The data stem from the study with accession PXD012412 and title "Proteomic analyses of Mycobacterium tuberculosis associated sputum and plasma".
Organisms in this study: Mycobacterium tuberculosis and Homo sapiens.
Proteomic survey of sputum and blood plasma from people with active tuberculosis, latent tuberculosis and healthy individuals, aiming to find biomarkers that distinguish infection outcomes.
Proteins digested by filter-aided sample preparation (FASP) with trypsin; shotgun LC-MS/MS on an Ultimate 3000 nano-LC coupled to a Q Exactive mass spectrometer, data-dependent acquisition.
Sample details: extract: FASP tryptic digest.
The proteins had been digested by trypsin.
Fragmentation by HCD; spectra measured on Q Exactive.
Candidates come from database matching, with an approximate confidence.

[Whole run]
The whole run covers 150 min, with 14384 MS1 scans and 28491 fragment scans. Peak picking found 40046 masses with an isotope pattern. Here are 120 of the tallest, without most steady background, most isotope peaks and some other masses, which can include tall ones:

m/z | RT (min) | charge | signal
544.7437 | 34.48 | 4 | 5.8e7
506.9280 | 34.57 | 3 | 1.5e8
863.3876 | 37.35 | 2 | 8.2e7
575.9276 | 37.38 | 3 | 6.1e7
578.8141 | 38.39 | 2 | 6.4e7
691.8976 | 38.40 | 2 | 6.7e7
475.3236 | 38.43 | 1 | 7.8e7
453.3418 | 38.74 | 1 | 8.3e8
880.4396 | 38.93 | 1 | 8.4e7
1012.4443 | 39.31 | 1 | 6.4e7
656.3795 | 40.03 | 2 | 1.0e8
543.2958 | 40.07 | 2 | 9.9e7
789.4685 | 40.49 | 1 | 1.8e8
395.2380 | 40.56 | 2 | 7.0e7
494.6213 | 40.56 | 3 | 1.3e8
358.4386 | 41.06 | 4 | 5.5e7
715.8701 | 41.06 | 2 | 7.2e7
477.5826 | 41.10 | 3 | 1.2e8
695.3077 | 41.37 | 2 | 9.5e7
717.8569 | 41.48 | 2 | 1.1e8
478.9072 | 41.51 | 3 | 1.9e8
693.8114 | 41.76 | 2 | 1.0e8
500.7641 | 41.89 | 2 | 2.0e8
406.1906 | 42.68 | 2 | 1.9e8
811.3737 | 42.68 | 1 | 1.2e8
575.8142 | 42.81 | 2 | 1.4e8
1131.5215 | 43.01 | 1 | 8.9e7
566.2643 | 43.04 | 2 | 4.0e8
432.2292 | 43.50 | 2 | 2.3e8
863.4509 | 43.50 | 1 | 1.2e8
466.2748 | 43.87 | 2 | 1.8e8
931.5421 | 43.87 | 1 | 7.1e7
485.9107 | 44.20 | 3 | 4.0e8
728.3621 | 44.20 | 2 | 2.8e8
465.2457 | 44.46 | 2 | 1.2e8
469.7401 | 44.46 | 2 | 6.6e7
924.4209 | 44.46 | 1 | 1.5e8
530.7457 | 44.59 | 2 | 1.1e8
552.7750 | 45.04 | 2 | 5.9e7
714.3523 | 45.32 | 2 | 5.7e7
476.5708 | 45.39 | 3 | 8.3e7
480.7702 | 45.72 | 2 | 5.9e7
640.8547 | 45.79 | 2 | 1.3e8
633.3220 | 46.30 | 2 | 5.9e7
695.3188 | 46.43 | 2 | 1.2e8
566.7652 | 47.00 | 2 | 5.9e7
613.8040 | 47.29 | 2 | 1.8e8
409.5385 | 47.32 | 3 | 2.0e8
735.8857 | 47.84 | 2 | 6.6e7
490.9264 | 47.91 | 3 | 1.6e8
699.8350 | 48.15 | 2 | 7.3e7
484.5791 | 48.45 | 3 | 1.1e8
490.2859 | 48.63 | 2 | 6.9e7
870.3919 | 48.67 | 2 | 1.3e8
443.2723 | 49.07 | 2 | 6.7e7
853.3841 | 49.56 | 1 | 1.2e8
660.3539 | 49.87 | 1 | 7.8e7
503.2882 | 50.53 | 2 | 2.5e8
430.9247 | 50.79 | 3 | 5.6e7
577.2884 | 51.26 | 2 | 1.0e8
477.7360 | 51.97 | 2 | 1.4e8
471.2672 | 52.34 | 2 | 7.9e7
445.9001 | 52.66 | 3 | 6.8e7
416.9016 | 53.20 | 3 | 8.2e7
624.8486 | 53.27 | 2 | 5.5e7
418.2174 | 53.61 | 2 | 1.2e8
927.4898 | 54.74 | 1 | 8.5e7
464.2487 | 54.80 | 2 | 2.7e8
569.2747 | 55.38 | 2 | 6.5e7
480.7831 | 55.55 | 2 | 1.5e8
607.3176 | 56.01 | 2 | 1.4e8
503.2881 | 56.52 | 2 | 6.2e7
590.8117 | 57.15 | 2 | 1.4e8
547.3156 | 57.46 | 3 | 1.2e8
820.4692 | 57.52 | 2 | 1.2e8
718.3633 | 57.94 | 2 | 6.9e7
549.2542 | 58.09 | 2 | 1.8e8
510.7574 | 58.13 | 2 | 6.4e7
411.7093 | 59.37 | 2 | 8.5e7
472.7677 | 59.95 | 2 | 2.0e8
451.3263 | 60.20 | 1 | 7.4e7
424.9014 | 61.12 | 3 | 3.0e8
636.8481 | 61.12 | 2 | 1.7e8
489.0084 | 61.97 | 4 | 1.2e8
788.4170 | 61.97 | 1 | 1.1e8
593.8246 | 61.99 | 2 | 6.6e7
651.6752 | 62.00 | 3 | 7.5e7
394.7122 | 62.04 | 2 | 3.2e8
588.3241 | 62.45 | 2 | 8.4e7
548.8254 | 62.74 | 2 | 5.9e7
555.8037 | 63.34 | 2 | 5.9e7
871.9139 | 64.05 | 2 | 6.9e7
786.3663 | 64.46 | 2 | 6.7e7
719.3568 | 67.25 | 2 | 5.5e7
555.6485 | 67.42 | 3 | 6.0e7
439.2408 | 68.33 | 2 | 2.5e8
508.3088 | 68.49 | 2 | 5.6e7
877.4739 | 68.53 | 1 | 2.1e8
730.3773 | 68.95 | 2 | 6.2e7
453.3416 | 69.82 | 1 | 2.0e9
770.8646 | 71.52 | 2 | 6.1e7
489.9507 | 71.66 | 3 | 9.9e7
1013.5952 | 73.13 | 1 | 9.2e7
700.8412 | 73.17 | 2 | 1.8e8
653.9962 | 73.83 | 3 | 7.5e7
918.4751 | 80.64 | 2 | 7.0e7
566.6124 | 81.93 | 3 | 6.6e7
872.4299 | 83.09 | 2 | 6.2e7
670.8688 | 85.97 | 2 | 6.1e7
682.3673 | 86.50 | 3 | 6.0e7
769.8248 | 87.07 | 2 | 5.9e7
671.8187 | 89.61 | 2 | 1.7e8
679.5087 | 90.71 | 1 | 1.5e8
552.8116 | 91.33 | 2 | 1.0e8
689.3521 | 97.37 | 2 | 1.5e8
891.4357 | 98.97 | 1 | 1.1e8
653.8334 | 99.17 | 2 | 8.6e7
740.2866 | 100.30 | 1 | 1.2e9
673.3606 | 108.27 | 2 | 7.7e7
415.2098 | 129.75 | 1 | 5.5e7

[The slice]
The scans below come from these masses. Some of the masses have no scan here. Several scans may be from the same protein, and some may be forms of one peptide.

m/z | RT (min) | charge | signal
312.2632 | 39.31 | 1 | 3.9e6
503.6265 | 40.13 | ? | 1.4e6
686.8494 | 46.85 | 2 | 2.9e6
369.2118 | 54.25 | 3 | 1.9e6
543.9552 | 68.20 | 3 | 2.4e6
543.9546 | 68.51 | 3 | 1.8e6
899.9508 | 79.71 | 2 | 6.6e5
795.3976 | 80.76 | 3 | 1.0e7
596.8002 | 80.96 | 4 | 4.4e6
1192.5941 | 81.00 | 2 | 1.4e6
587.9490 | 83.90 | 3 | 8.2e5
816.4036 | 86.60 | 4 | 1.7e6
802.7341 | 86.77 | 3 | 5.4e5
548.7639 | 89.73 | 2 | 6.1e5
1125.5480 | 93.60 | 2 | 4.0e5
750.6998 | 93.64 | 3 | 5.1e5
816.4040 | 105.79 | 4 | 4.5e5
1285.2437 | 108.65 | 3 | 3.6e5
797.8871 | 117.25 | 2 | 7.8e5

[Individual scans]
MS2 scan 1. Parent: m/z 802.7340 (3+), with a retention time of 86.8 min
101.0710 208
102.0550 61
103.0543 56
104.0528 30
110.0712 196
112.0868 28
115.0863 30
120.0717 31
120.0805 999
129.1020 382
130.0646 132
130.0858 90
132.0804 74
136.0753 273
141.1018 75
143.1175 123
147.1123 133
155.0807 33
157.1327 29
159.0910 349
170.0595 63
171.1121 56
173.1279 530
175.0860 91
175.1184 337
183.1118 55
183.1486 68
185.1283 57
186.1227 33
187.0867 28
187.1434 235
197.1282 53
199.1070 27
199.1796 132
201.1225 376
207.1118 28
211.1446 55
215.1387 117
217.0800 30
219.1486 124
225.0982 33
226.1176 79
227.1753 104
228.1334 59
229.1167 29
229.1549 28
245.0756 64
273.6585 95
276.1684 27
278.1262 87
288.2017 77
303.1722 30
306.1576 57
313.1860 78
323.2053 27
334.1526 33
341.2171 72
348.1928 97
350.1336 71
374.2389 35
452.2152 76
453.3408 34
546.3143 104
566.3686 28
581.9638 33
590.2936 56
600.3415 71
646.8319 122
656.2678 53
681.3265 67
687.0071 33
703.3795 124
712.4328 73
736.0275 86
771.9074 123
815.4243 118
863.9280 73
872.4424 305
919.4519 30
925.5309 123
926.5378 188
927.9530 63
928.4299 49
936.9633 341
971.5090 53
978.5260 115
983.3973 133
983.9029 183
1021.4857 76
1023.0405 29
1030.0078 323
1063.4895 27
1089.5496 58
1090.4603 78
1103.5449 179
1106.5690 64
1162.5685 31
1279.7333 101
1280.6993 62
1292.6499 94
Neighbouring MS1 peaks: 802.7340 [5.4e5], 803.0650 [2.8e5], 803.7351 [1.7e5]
Explained peaks:
120.08	immonium F
173.13	a2
201.12	b2
159.09	immonium W
936.96	y16++
175.12	y1
1030.01	y17++
872.44	y15++
110.07	immonium H
1103.54	y18++
199.18	internal LL-CO
703.38	y12++
771.91	y13++
646.83	y11++
815.42	y14++
227.18	internal LL
546.31	y4
348.19	b3
273.66	y4++
1292.65	y11
736.03	y18+++
1021.49	y17-NH3++
863.93	y15-NH3++
927.95	y16-H2O++
102.06	immonium E
306.16	internal FW-CO
590.29	y10++
183.11	b2-H2O
225.10	internal SH
334.15	internal FW
687.01	y17+++
1162.57	y10-NH3
112.09	immonium R-NH3
1063.49	y9-NH3
Peptide: SLFWENSHLLVNSFADNTRR, confident, 99%

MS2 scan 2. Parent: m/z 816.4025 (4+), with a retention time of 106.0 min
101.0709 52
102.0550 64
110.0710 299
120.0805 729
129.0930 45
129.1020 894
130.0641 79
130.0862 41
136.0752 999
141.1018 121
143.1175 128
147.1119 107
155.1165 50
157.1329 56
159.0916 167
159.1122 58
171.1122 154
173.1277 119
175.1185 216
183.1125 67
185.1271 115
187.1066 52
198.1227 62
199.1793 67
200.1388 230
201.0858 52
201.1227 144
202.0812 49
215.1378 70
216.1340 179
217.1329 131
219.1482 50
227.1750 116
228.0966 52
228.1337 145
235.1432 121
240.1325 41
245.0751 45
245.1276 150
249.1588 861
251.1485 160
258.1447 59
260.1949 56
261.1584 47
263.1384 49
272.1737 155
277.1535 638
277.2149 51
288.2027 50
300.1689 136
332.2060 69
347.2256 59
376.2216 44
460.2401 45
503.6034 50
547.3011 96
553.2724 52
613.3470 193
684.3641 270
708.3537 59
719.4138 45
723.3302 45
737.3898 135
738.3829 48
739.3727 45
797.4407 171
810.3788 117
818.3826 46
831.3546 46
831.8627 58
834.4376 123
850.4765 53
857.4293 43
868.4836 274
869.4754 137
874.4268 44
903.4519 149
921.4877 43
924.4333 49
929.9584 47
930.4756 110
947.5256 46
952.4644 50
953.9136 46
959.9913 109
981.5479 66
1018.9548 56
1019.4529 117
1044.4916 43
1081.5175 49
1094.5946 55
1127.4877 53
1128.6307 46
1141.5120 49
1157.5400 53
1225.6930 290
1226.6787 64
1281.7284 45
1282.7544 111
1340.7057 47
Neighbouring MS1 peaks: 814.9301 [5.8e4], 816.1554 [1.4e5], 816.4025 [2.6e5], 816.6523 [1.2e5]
Explained peaks:
136.08	immonium Y
249.16	a2
120.08	immonium F
277.15	b2
110.07	immonium H
1225.69	y11
868.48	y8
684.36	y6
200.14	internal KA
613.35	y11++
216.13	internal SK
797.44	y7
251.15	internal IH
245.13	internal PF
201.12	internal SI
217.13	internal PF-CO
235.14	internal YV-CO
173.13	internal SI-CO
1019.45	b19++
185.13	internal IA
547.30	y5
183.11	internal SI-H2O
102.06	immonium E
198.12	internal SK-H2O
347.23	y3
708.35	b13-H2O++
159.11	internal VS-CO
157.13	internal IA-CO
260.19	y2
850.48	y8-H2O
201.09	internal AE
187.11	internal VS
263.14	internal YV
1141.51	b21++
261.16	internal FI
1340.71	y12
818.38	b15++
1128.63	y10
245.08	internal ED
376.22	b3
1044.49	b29+++
857.43	y24+++
Peptide: IYVSDDGKAHFSISN[Deamidated]SAEDPFIAIHAESKL, likely, 70%; IYVSDDGKAHFSISNSAEDPFIAIHAESKL with an M+1 precursor, unlikely, 15%
A deamidated peptide is hard to tell from a heavier isotope of the unmodified one.

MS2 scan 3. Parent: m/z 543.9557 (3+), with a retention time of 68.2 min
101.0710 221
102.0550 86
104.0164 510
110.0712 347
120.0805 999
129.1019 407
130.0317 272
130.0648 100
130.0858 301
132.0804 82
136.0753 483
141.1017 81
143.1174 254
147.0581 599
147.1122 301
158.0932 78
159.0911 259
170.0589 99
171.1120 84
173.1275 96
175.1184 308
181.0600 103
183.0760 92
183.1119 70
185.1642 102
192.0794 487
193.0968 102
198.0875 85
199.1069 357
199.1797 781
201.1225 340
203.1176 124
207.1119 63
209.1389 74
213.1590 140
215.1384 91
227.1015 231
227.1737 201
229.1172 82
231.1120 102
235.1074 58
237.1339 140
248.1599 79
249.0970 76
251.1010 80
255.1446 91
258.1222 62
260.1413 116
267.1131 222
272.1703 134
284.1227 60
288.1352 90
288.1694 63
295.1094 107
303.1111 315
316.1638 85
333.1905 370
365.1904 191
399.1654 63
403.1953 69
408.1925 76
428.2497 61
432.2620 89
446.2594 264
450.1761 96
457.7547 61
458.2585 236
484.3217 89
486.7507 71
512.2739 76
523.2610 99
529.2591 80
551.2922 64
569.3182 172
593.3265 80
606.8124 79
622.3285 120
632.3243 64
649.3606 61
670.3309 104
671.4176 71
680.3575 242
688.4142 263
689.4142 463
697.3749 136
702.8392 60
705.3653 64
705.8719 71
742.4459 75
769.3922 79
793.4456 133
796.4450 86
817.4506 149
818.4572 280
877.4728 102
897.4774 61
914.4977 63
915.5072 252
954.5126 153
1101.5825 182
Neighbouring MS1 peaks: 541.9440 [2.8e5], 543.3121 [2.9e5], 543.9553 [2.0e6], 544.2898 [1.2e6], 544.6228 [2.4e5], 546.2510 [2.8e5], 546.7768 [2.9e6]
Explained peaks:
120.08	immonium F
129.10	y1-H2O
333.19	y2
110.07	immonium H
130.09	y1-NH3
147.11	y1
159.09	immonium W
680.36	y5-NH3
101.07	immonium Q
365.19	internal VQH
1101.58	y9
569.32	y4
954.51	y8
697.37	y5
432.26	y3
796.45	y6
316.16	y2-NH3
606.81	y10-NH3++
551.29	y9++
Peptide: ALLCQFGTVQHVWK, confident, 99%

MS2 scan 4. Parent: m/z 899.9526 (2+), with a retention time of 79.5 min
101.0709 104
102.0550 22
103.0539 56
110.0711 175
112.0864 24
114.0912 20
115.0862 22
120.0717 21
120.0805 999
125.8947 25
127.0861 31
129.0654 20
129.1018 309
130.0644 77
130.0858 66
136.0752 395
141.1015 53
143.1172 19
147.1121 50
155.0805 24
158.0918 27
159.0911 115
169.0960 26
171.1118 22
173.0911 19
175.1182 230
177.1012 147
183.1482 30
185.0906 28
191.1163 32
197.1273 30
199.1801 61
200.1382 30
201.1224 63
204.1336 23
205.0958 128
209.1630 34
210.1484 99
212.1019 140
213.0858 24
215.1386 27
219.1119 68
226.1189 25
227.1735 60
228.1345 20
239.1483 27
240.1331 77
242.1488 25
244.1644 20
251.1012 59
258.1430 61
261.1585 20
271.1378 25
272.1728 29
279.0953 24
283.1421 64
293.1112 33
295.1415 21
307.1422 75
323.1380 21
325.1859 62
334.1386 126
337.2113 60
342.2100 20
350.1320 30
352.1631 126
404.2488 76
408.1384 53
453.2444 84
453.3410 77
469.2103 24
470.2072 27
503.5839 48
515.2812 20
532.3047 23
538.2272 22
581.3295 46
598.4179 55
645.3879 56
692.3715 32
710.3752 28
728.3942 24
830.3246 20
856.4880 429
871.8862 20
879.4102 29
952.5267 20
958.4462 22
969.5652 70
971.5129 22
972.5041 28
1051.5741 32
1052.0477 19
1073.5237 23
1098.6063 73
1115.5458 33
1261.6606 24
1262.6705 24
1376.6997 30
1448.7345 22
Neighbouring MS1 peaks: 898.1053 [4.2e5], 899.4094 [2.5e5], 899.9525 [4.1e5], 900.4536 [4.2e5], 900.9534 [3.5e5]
Explained peaks:
120.08	immonium F
856.49	y7
136.08	immonium Y
129.10	y1-H2O
177.10	a2
212.10	internal PN
205.10	b2
334.14	internal FAD
352.16	b3
101.07	immonium Q
453.24	internal PNLQ
404.25	y3
1098.61	y9
969.57	y8
219.11	internal FA
130.09	y1-NH3
325.19	internal IPN
258.14	y2-H2O
251.10	internal DY-CO
645.39	y5
408.14	internal DYE
147.11	y1
293.11	internal YE
191.12	internal FA-CO
350.13	internal ADY
200.14	internal NL-CO
1376.70	y11
710.38	internal PNLQKE
242.15	internal LQ
279.10	internal DY
1262.67	y10 M+1
1261.66	y10
532.30	y4
102.06	immonium E
538.23	b5
295.14	internal FF
515.28	y4-NH3
952.53	y8-NH3
228.13	internal NL
830.32	b7
Peptide: GFFADYEIPNLQKEK, confident, 99%

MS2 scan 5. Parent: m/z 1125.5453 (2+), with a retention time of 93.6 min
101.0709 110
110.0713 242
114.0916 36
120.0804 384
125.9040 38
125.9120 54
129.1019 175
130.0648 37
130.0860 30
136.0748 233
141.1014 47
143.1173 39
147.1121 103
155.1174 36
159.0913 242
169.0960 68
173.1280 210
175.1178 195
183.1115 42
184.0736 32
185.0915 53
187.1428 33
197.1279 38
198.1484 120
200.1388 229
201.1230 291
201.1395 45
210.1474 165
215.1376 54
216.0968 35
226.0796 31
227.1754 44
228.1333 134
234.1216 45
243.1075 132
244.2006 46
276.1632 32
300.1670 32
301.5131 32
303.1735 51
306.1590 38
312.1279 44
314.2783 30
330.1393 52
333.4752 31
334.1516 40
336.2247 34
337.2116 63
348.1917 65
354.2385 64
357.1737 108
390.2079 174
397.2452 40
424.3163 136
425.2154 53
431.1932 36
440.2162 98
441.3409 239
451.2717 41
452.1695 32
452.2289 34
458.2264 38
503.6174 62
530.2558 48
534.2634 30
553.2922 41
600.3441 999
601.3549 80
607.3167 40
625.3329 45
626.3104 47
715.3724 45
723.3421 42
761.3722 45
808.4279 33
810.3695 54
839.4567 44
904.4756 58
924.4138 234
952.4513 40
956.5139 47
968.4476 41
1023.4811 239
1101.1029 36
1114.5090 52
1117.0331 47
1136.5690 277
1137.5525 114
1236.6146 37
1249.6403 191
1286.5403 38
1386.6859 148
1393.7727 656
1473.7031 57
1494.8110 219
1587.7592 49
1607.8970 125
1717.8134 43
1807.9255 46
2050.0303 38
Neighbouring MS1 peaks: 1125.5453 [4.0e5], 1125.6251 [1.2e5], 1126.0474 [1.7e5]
Against scan 1, this peptide measures about 156.10 Da lighter. Recurring here: that scan's b2, b3 and y1. Shifted by that mass, divided by the ion's charge: scan 1's y4 to 390.21 (y3 here), y11 to 1136.57 (y10 here), y12++ to 625.33 (y11++ here).
Explained peaks:
120.08	immonium F
201.12	b2
1136.57	y10
159.09	immonium W
110.07	immonium H
1023.48	y9
924.41	y8
173.13	a2
175.12	y1
1249.64	y11
390.21	y3
1386.69	y12
348.19	b3
810.37	y7
1587.76	y14
1117.03	parent-NH3++
625.33	y11++
183.11	b2-H2O
723.34	y6
276.16	y2
534.26	b4
Peptide: SLFWENSHLLVNSFADNTR, confident, 99%

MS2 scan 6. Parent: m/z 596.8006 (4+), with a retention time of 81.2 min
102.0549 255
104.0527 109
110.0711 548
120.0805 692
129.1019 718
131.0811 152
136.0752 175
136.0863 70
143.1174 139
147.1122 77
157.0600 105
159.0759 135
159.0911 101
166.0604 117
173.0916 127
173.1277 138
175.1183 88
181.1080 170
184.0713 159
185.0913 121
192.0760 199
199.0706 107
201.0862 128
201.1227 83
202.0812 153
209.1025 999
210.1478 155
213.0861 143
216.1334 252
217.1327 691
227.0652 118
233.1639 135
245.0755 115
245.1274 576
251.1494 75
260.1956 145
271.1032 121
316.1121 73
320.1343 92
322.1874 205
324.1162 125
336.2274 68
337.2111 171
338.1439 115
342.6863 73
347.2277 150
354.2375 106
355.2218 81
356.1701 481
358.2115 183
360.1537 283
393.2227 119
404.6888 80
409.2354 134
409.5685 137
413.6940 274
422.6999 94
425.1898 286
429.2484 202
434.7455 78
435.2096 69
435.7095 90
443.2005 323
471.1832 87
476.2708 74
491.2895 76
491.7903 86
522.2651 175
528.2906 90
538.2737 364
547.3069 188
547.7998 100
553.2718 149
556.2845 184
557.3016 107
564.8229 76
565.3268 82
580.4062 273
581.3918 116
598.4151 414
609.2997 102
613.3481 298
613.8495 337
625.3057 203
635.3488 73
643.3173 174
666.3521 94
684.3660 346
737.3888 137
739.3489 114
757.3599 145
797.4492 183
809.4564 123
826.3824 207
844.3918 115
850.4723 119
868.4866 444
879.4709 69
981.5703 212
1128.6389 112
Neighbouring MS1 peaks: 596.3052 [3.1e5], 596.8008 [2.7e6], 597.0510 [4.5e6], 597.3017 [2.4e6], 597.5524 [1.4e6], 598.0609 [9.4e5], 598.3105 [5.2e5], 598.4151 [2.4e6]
Explained peaks:
209.10	b2
120.08	immonium F
217.13	internal PF-CO
245.13	internal PF
110.07	immonium H
356.17	b3
868.49	y8
538.27	b5-H2O
684.37	y6
613.85	y11++ M+1
443.20	b4
613.35	y11++
425.19	b4-H2O
360.15	internal DPF
413.69	b8-H2O++
102.05	immonium E
216.13	internal SK
981.57	y9
826.38	b8-H2O
322.19	internal AIH
625.31	b6-H2O
429.25	internal PFIA
547.31	y5
556.28	b5
358.21	internal PFI
797.45	y7
643.32	b6
181.11	a2
184.07	internal SN-H2O
202.08	internal SN
131.08	internal SA-CO
347.23	y3
260.20	y2
757.36	b7
213.09	internal DP
173.13	internal SI-CO
409.57	y11+++ M+1
159.08	internal SA
409.24	y11+++
201.09	internal AE
173.09	internal AE-CO
185.09	internal DP-CO
393.22	internal AIHA
850.47	y8-H2O
227.07	internal ED-H2O
844.39	b8
245.08	internal ED
338.14	internal HAE
739.35	b7-H2O
1128.64	y10
422.70	b8++
666.35	y6-H2O
320.13	internal HAE-H2O
528.29	a5
491.79	y9++ M+1
201.12	internal SI
565.33	y10++ M+1
434.75	y8++
491.29	y9++
564.82	y10++
251.15	internal IH
476.27	y4
342.69	y6++
316.11	internal AED
Peptide: AHFSISNSAEDPFIAIHAESKL, confident, 99%

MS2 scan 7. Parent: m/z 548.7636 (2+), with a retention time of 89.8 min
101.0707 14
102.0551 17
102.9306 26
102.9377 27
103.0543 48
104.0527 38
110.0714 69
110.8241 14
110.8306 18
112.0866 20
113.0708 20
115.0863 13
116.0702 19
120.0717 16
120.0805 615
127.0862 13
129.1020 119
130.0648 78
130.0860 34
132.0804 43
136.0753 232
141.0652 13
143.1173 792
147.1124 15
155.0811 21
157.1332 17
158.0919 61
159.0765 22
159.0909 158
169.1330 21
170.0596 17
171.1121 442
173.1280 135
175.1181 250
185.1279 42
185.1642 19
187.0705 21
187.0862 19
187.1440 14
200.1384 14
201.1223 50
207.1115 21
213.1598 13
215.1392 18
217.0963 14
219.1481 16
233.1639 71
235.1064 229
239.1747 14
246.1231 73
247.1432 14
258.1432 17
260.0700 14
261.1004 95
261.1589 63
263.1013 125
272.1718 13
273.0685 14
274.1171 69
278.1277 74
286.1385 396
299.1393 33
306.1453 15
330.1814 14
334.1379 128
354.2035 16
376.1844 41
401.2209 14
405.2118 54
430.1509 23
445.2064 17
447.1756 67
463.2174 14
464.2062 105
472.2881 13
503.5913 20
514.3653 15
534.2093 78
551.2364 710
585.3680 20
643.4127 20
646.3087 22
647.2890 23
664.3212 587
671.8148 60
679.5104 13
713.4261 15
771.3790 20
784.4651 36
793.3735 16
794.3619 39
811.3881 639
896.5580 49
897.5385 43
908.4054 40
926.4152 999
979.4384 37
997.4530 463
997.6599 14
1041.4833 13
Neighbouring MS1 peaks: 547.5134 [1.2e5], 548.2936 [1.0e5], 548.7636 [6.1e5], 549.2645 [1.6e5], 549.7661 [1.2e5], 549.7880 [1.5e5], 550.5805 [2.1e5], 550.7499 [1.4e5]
Explained peaks:
926.42	y7
143.12	a2
551.24	y4
811.39	y6
120.08	immonium F
664.32	y5
997.45	y8
171.11	b2
286.14	b3
175.12	y1
235.11	internal DF-CO
159.09	immonium W
173.13	internal LS-CO
334.14	internal ADF
263.10	internal DF
464.21	y3
261.10	y2-NH3
534.21	y4-NH3
278.13	y2
246.12	internal SW-CO
233.16	internal FL-CO
274.12	internal SW
447.18	y3-NH3
261.16	internal FL
158.09	y1-NH3
201.12	internal LS
376.18	internal DFL
908.41	y7-H2O
794.36	y6-NH3
979.44	y8-H2O
647.29	y5-NH3
646.31	y5-H2O
159.08	internal AD-CO
187.07	internal AD
112.09	immonium R-NH3
258.14	a3
793.37	y6-H2O
463.22	internal DFLS
Peptide: VADFLSWCR, confident, 99%

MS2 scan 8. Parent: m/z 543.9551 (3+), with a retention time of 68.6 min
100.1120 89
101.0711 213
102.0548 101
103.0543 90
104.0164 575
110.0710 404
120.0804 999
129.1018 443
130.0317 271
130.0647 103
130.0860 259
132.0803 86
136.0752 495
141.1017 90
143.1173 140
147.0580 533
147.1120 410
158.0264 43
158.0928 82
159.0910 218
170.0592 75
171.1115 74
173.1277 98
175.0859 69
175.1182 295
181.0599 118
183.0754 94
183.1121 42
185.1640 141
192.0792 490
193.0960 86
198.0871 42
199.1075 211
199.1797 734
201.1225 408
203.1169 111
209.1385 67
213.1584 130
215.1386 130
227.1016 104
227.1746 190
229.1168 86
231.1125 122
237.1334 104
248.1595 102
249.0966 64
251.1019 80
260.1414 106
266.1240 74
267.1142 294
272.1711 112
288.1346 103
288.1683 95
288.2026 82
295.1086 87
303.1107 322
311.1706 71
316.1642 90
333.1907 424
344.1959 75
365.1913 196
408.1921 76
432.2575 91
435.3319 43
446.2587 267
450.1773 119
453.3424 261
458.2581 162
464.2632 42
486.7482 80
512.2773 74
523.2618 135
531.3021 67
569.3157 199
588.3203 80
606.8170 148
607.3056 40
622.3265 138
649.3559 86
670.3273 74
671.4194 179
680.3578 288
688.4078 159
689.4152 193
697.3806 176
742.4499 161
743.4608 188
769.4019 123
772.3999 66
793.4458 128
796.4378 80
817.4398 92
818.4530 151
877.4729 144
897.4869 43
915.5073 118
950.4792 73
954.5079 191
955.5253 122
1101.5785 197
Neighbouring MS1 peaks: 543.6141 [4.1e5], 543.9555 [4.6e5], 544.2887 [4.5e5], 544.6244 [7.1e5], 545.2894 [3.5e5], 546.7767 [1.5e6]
The same precursor as scan 3 and at about the same time. Recurring here: scan 3's y1, y2, y3, y4, y5, y6, y8 and y9.
Explained peaks:
120.08	immonium F
129.10	y1-H2O
333.19	y2
147.11	y1
110.07	immonium H
130.09	y1-NH3
159.09	immonium W
101.07	immonium Q
569.32	y4
1101.58	y9
365.19	internal VQH
954.51	y8
697.38	y5
432.26	y3
316.16	y2-NH3
796.44	y6
897.49	y7
Peptide: ALLCQFGTVQHVWK, confident, 99%

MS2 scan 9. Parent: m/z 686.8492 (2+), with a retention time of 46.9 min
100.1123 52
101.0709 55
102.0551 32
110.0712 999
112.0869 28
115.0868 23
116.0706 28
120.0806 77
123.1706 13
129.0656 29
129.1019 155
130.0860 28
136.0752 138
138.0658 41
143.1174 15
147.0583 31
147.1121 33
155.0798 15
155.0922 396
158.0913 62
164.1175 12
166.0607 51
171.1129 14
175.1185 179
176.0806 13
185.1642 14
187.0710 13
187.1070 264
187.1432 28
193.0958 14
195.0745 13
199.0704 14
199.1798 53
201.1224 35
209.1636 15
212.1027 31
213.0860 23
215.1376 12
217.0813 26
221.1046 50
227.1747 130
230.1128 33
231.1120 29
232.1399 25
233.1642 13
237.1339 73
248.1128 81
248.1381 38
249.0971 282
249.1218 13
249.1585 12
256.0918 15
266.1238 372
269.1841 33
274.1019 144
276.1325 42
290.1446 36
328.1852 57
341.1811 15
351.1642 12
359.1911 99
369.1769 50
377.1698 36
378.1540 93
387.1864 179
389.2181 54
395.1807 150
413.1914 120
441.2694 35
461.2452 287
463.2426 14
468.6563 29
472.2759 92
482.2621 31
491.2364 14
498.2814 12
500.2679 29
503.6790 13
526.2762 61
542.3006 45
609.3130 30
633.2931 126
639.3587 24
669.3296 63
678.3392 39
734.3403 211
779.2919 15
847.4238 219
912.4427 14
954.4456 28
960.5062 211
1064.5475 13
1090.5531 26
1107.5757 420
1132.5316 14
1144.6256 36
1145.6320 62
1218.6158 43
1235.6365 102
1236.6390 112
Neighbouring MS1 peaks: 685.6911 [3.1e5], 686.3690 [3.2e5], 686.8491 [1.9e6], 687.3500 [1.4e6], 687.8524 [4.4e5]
Explained peaks:
110.07	immonium H
1107.58	y10
266.12	b2
461.25	y4
249.10	b2-NH3
847.42	y8
960.51	y9
734.34	y7
387.19	internal LTGD
175.12	y1
395.18	b3-H2O
274.10	internal TGD
227.17	internal LL
633.29	y6
413.19	b3
1236.64	y11 M+1
1235.64	y11
248.11	b2-H2O
120.08	immonium F
158.09	y1-NH3
526.28	b4
101.07	immonium Q
389.22	internal QFL
199.18	internal LL-CO
1218.62	y11-NH3
276.13	internal QF
678.34	parent-NH3++
248.14	internal QF-CO
230.11	internal TQ
212.10	internal TQ-H2O
609.31	y11-H2O++
187.14	internal LT-CO
112.09	immonium R-NH3
1090.55	y10-NH3
217.08	internal DT
232.14	y2
639.36	b5
256.09	internal TGD-H2O
199.07	internal DT-H2O
215.14	internal LT
498.28	a4
Peptide: HQFLLTGDTQGR, confident, 99%

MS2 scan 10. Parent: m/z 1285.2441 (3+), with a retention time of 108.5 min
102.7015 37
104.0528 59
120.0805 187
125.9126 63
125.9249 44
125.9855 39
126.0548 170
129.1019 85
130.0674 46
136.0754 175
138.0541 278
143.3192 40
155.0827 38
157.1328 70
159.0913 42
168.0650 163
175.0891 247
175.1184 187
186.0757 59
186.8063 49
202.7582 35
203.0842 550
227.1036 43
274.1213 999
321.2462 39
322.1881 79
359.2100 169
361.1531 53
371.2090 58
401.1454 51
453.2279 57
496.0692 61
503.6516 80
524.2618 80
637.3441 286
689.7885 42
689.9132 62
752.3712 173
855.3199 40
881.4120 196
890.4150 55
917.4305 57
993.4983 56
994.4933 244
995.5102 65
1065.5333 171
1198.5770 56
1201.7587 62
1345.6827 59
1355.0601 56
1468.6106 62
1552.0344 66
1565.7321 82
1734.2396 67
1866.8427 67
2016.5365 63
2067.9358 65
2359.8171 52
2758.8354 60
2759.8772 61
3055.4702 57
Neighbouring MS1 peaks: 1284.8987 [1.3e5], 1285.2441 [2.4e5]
Explained peaks:
274.12	b3
203.08	b2
637.34	y5
175.09	a2
994.49	y8
881.41	y7
175.12	y1
120.08	immonium F
752.37	y6
1065.53	y9
1565.73	y14
524.26	y4
322.19	y2
1866.84	y17
1734.24	y33++
104.05	immonium M
453.23	y3
917.43	b9
361.15	internal LCGS
Peptide: MAAISESNINLCGSHCGVSIGEDGPSQMALEDLAMFR, probable, 90%

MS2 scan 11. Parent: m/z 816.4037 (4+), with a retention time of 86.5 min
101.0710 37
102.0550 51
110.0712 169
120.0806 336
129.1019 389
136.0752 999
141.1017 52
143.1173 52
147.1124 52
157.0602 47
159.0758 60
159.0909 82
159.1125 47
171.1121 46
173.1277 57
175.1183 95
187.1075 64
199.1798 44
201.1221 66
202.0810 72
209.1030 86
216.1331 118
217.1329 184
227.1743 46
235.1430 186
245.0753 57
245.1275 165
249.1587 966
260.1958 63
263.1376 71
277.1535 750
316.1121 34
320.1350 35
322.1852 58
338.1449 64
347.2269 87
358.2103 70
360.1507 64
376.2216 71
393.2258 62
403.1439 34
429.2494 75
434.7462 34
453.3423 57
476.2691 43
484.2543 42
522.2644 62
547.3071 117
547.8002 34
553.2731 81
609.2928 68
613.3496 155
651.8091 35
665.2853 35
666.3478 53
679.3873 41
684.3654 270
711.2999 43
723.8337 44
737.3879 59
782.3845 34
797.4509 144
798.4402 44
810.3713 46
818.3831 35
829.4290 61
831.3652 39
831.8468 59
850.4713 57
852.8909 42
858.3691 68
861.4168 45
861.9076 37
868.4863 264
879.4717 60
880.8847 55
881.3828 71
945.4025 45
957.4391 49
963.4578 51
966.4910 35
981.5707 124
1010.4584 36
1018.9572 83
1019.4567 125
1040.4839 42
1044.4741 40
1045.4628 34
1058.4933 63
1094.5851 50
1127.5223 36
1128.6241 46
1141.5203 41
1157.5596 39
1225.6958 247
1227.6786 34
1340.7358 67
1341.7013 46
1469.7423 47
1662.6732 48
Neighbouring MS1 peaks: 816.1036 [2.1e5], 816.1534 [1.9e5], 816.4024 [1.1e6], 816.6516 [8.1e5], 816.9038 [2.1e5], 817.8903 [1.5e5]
Explained peaks:
136.08	immonium Y
249.16	a2
277.15	b2
120.08	immonium F
684.37	y6
868.49	y8
1225.70	y11
235.14	internal YV-CO
217.13	internal PF-CO
110.07	immonium H
245.13	internal PF
613.35	y11++
797.45	y7
1019.46	b19++
981.57	y9
216.13	internal SK
547.31	y5
347.23	y3
209.10	internal AH
429.25	internal PFIA
263.14	internal YV
376.22	b3
358.21	b3-H2O
201.12	internal SI
338.14	internal HAE
187.11	internal VS
260.20	y2
393.23	internal AIHA
159.08	internal SA
322.19	internal AIH
173.13	internal SI-CO
850.47	y8-H2O
245.08	internal ED
666.35	y6-H2O
102.06	immonium E
1469.74	y13
159.11	internal VS-CO
1128.62	y10
476.27	y4
852.89	b16-H2O++
679.39	internal PFIAIH
1141.52	b21++
1157.56	y21++
861.91	b16++
1010.46	b19-H2O++
818.38	b15++
320.14	internal HAE-H2O
651.81	b12-H2O++
316.11	internal AED
403.14	internal N[Deamidated]SAE
434.75	y8++
Peptide: IYVSDDGKAHFSISN[Deamidated]SAEDPFIAIHAESKL, possible, 45%; IYVSDDGKAHFSISNSAEDPFIAIHAESKL with an M+1 precursor, possible, 45%
A deamidated peptide is hard to tell from a heavier isotope of the unmodified one.

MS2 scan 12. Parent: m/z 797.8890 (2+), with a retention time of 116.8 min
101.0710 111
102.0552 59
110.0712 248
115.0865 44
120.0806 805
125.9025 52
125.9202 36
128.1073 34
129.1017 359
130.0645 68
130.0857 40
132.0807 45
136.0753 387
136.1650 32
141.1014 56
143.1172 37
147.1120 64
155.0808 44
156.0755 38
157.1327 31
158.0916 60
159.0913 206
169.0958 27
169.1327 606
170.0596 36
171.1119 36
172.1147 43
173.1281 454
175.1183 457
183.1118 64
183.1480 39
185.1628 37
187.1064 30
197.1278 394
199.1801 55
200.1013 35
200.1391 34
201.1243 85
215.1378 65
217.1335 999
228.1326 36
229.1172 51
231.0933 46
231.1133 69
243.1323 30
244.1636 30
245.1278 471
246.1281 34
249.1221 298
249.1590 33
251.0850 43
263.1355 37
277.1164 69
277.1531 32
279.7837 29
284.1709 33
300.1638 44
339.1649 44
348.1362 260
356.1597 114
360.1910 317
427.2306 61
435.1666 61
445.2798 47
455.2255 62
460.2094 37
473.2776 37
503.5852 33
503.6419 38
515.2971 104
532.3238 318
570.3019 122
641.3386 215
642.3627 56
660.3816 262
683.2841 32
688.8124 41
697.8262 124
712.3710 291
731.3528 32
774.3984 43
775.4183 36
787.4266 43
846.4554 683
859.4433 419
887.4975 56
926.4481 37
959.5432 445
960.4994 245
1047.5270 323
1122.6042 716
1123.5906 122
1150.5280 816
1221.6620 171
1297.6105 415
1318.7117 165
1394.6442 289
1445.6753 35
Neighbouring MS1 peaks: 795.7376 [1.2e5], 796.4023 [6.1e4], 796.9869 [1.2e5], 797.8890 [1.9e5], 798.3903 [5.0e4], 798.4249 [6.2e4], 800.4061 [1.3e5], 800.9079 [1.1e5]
Explained peaks:
1150.53	y10
120.08	immonium F
175.12	y1
173.13	a2
859.44	y7
1297.61	y11
1047.53	y9
712.37	y6
1394.64	y12
348.14	internal PFC
960.50	y8
641.34	y5
697.83	y12++
570.30	y4
201.12	b2
183.11	b2-H2O
435.17	internal PFCS
427.23	b4-H2O
158.09	y1-NH3
683.28	internal PFCSTF
Peptide: TVPFCSTFAAFFTR, confident, 99%

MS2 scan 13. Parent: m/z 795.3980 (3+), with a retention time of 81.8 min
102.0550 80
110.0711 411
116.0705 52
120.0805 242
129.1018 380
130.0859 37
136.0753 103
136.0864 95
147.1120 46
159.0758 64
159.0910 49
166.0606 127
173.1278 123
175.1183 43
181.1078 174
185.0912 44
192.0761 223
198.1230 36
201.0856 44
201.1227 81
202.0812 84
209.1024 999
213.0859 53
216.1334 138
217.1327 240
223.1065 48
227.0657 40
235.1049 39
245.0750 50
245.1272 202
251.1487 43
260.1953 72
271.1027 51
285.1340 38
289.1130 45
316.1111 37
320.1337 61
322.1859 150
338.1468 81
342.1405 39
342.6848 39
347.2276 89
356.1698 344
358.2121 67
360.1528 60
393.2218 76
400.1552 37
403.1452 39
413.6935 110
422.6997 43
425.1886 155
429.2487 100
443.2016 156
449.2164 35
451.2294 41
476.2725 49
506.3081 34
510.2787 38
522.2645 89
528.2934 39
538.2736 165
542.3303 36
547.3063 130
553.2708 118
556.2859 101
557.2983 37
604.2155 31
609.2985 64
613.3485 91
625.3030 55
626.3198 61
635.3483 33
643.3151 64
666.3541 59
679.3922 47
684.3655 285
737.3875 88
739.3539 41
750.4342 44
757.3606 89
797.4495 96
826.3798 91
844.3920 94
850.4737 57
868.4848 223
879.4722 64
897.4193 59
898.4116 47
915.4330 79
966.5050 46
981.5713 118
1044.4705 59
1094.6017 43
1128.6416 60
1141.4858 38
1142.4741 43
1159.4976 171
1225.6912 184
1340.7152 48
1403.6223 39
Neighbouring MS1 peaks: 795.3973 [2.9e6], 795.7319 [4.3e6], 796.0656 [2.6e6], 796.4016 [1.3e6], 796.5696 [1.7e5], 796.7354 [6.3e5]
The same neutral mass as scan 6, in a different charge state. Recurring here: that scan's y5, y6, y6++, y7, y8, y9, y10 and y11++.
Explained peaks:
209.10	b2
110.07	immonium H
356.17	b3
684.37	y6
120.08	immonium F
217.13	internal PF-CO
868.48	y8
245.13	internal PF
1225.69	y11
181.11	a2
1159.50	b11
538.27	b5-H2O
443.20	b4
425.19	b4-H2O
322.19	internal AIH
216.13	internal SK
547.31	y5
173.13	internal SI-CO
981.57	y9
413.69	b8-H2O++
556.29	b5
429.25	internal PFIA
797.45	y7
844.39	b8
826.38	b8-H2O
613.35	y11++
347.23	y3
757.36	b7
202.08	internal SN
338.15	internal HAE
201.12	internal SI
102.06	immonium E
915.43	b9
393.22	internal AIHA
260.20	y2
358.21	internal PFI
159.08	internal SA
643.32	b6
320.13	internal HAE-H2O
1128.64	y10
360.15	internal DPF
1044.47	b10
666.35	y6-H2O
897.42	b9-H2O
850.47	y8-H2O
625.30	b6-H2O
213.09	internal DP
271.10	internal SNS-H2O
245.08	internal ED
476.27	y4
1340.72	y12
679.39	internal PFIAIH
289.11	internal SNS
185.09	internal DP-CO
201.09	internal AE
251.15	internal IH
422.70	b8++
1142.47	b11-NH3
739.35	b7-H2O
451.23	internal IHAE
227.07	internal ED-H2O
342.68	y6++
1403.62	b13
528.29	a5
235.10	internal FS
403.15	internal SAED
285.13	internal HF
1141.49	b11-H2O
316.11	internal AED
542.33	internal PFIAI
198.12	internal SK-H2O
449.22	b9-H2O++
Peptide: AHFSISNSAEDPFIAIHAESKL, confident, 99%

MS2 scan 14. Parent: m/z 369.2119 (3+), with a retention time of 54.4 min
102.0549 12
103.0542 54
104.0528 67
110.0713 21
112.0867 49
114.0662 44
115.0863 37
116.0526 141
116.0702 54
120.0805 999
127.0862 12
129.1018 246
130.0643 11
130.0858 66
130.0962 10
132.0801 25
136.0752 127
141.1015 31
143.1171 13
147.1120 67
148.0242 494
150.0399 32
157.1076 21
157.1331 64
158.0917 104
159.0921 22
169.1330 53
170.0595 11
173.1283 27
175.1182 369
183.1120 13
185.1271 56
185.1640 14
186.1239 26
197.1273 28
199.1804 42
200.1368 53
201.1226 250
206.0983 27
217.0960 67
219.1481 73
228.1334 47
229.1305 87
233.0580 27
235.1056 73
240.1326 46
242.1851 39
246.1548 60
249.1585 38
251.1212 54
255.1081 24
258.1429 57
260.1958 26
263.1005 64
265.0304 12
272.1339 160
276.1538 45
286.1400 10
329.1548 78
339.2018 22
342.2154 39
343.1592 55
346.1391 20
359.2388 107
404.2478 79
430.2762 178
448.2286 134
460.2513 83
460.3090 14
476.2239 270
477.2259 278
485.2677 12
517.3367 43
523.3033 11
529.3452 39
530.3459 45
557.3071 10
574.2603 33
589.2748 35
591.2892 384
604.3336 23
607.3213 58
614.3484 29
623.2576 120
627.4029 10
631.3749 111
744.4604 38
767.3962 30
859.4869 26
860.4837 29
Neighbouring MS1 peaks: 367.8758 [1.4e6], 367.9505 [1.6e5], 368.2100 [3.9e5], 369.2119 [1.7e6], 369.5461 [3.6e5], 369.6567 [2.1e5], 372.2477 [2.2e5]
Explained peaks:
120.08	immonium F
129.10	y1-H2O
631.37	y5
229.13	b2-H2O
404.25	y3
219.15	a2
147.11	y1
130.09	y1-NH3
258.14	y2-H2O
343.16	internal DIN
276.15	y2
517.34	y4
744.46	y6
614.35	y5-NH3
859.49	y7
485.27	internal NLKE
102.05	immonium E
Peptide: VFDINLKEK, confident, 99%

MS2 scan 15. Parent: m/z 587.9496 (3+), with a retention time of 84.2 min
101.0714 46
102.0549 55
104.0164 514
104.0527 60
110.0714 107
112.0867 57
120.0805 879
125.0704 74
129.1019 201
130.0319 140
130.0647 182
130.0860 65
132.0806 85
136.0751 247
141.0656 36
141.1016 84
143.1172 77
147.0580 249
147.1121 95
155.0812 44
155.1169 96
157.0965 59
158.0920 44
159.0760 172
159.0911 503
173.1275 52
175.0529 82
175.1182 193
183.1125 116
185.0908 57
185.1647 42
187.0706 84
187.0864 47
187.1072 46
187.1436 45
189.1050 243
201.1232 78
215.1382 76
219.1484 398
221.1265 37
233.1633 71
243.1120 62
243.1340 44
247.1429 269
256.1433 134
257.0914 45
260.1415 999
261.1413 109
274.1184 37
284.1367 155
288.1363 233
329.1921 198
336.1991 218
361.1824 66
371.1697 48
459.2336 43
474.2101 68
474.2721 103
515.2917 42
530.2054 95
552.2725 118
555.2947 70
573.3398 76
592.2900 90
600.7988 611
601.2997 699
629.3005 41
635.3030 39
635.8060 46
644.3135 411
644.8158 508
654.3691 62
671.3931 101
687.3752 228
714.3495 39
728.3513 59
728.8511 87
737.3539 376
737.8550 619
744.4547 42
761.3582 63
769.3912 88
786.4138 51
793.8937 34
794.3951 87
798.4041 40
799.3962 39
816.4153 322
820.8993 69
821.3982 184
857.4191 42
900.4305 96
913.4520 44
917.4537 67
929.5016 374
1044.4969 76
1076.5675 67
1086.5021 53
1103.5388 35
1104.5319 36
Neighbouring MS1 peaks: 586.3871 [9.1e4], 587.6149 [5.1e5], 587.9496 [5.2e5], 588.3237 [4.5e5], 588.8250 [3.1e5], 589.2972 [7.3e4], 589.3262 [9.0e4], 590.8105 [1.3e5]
Explained peaks: none made
Peptide: unknown

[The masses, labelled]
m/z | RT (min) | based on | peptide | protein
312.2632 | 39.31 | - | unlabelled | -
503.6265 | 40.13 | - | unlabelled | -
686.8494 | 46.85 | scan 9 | HQFLLTGDTQGR | A1BG
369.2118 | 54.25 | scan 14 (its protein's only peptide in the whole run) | VFDINLKEK | MNDA (rests on one peptide)
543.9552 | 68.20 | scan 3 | ALLCQFGTVQHVWK | CD177
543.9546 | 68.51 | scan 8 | ALLCQFGTVQHVWK | CD177
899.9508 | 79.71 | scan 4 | GFFADYEIPNLQKEK | BST1
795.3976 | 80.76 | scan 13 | AHFSISNSAEDPFIAIHAESKL | AMY1A (or a close relative)
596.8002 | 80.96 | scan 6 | AHFSISNSAEDPFIAIHAESKL | AMY1A (or a close relative)
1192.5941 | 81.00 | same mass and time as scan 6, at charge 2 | AHFSISNSAEDPFIAIHAESKL | AMY1A (or a close relative)
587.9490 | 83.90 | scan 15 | unlabelled | -
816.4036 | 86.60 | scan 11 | IYVSDDGKAHFSISN[Deamidated]SAEDPFIAIHAESKL (uncertain) | AMY1A (or a close relative)
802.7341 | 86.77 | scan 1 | SLFWENSHLLVNSFADNTRR | BST1
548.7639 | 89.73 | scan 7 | VADFLSWCR | BST1
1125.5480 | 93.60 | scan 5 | SLFWENSHLLVNSFADNTR | BST1
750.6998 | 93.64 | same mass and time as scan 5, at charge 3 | SLFWENSHLLVNSFADNTR | BST1
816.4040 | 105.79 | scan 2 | IYVSDDGKAHFSISN[Deamidated]SAEDPFIAIHAESKL (uncertain) | AMY1A (or a close relative)
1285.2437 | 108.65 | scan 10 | MAAISESNINLCGSHCGVSIGEDGPSQMALEDLAMFR | TKT
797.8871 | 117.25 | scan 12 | TVPFCSTFAAFFTR | TKT

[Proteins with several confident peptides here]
- Scans 1, 4, 5 and 7: 4 peptides of ADP-ribosyl cyclase/cyclic ADP-ribose hydrolase 2 (BST1, Q10588). These scans cover residues 106-125, 137-145 and 204-218 of its 318 residues.
- Scans 2, 6, 11 and 13: 2 peptides of Alpha-amylase 1A (AMY1A, P0DUB6). These scans cover residues 482-511 of its 511 residues. Each could also come from a close relative.
- Scans 10 and 12: 2 peptides of Transketolase (TKT, P29401). These scans cover residues 382-395 and 402-438 of its 623 residues.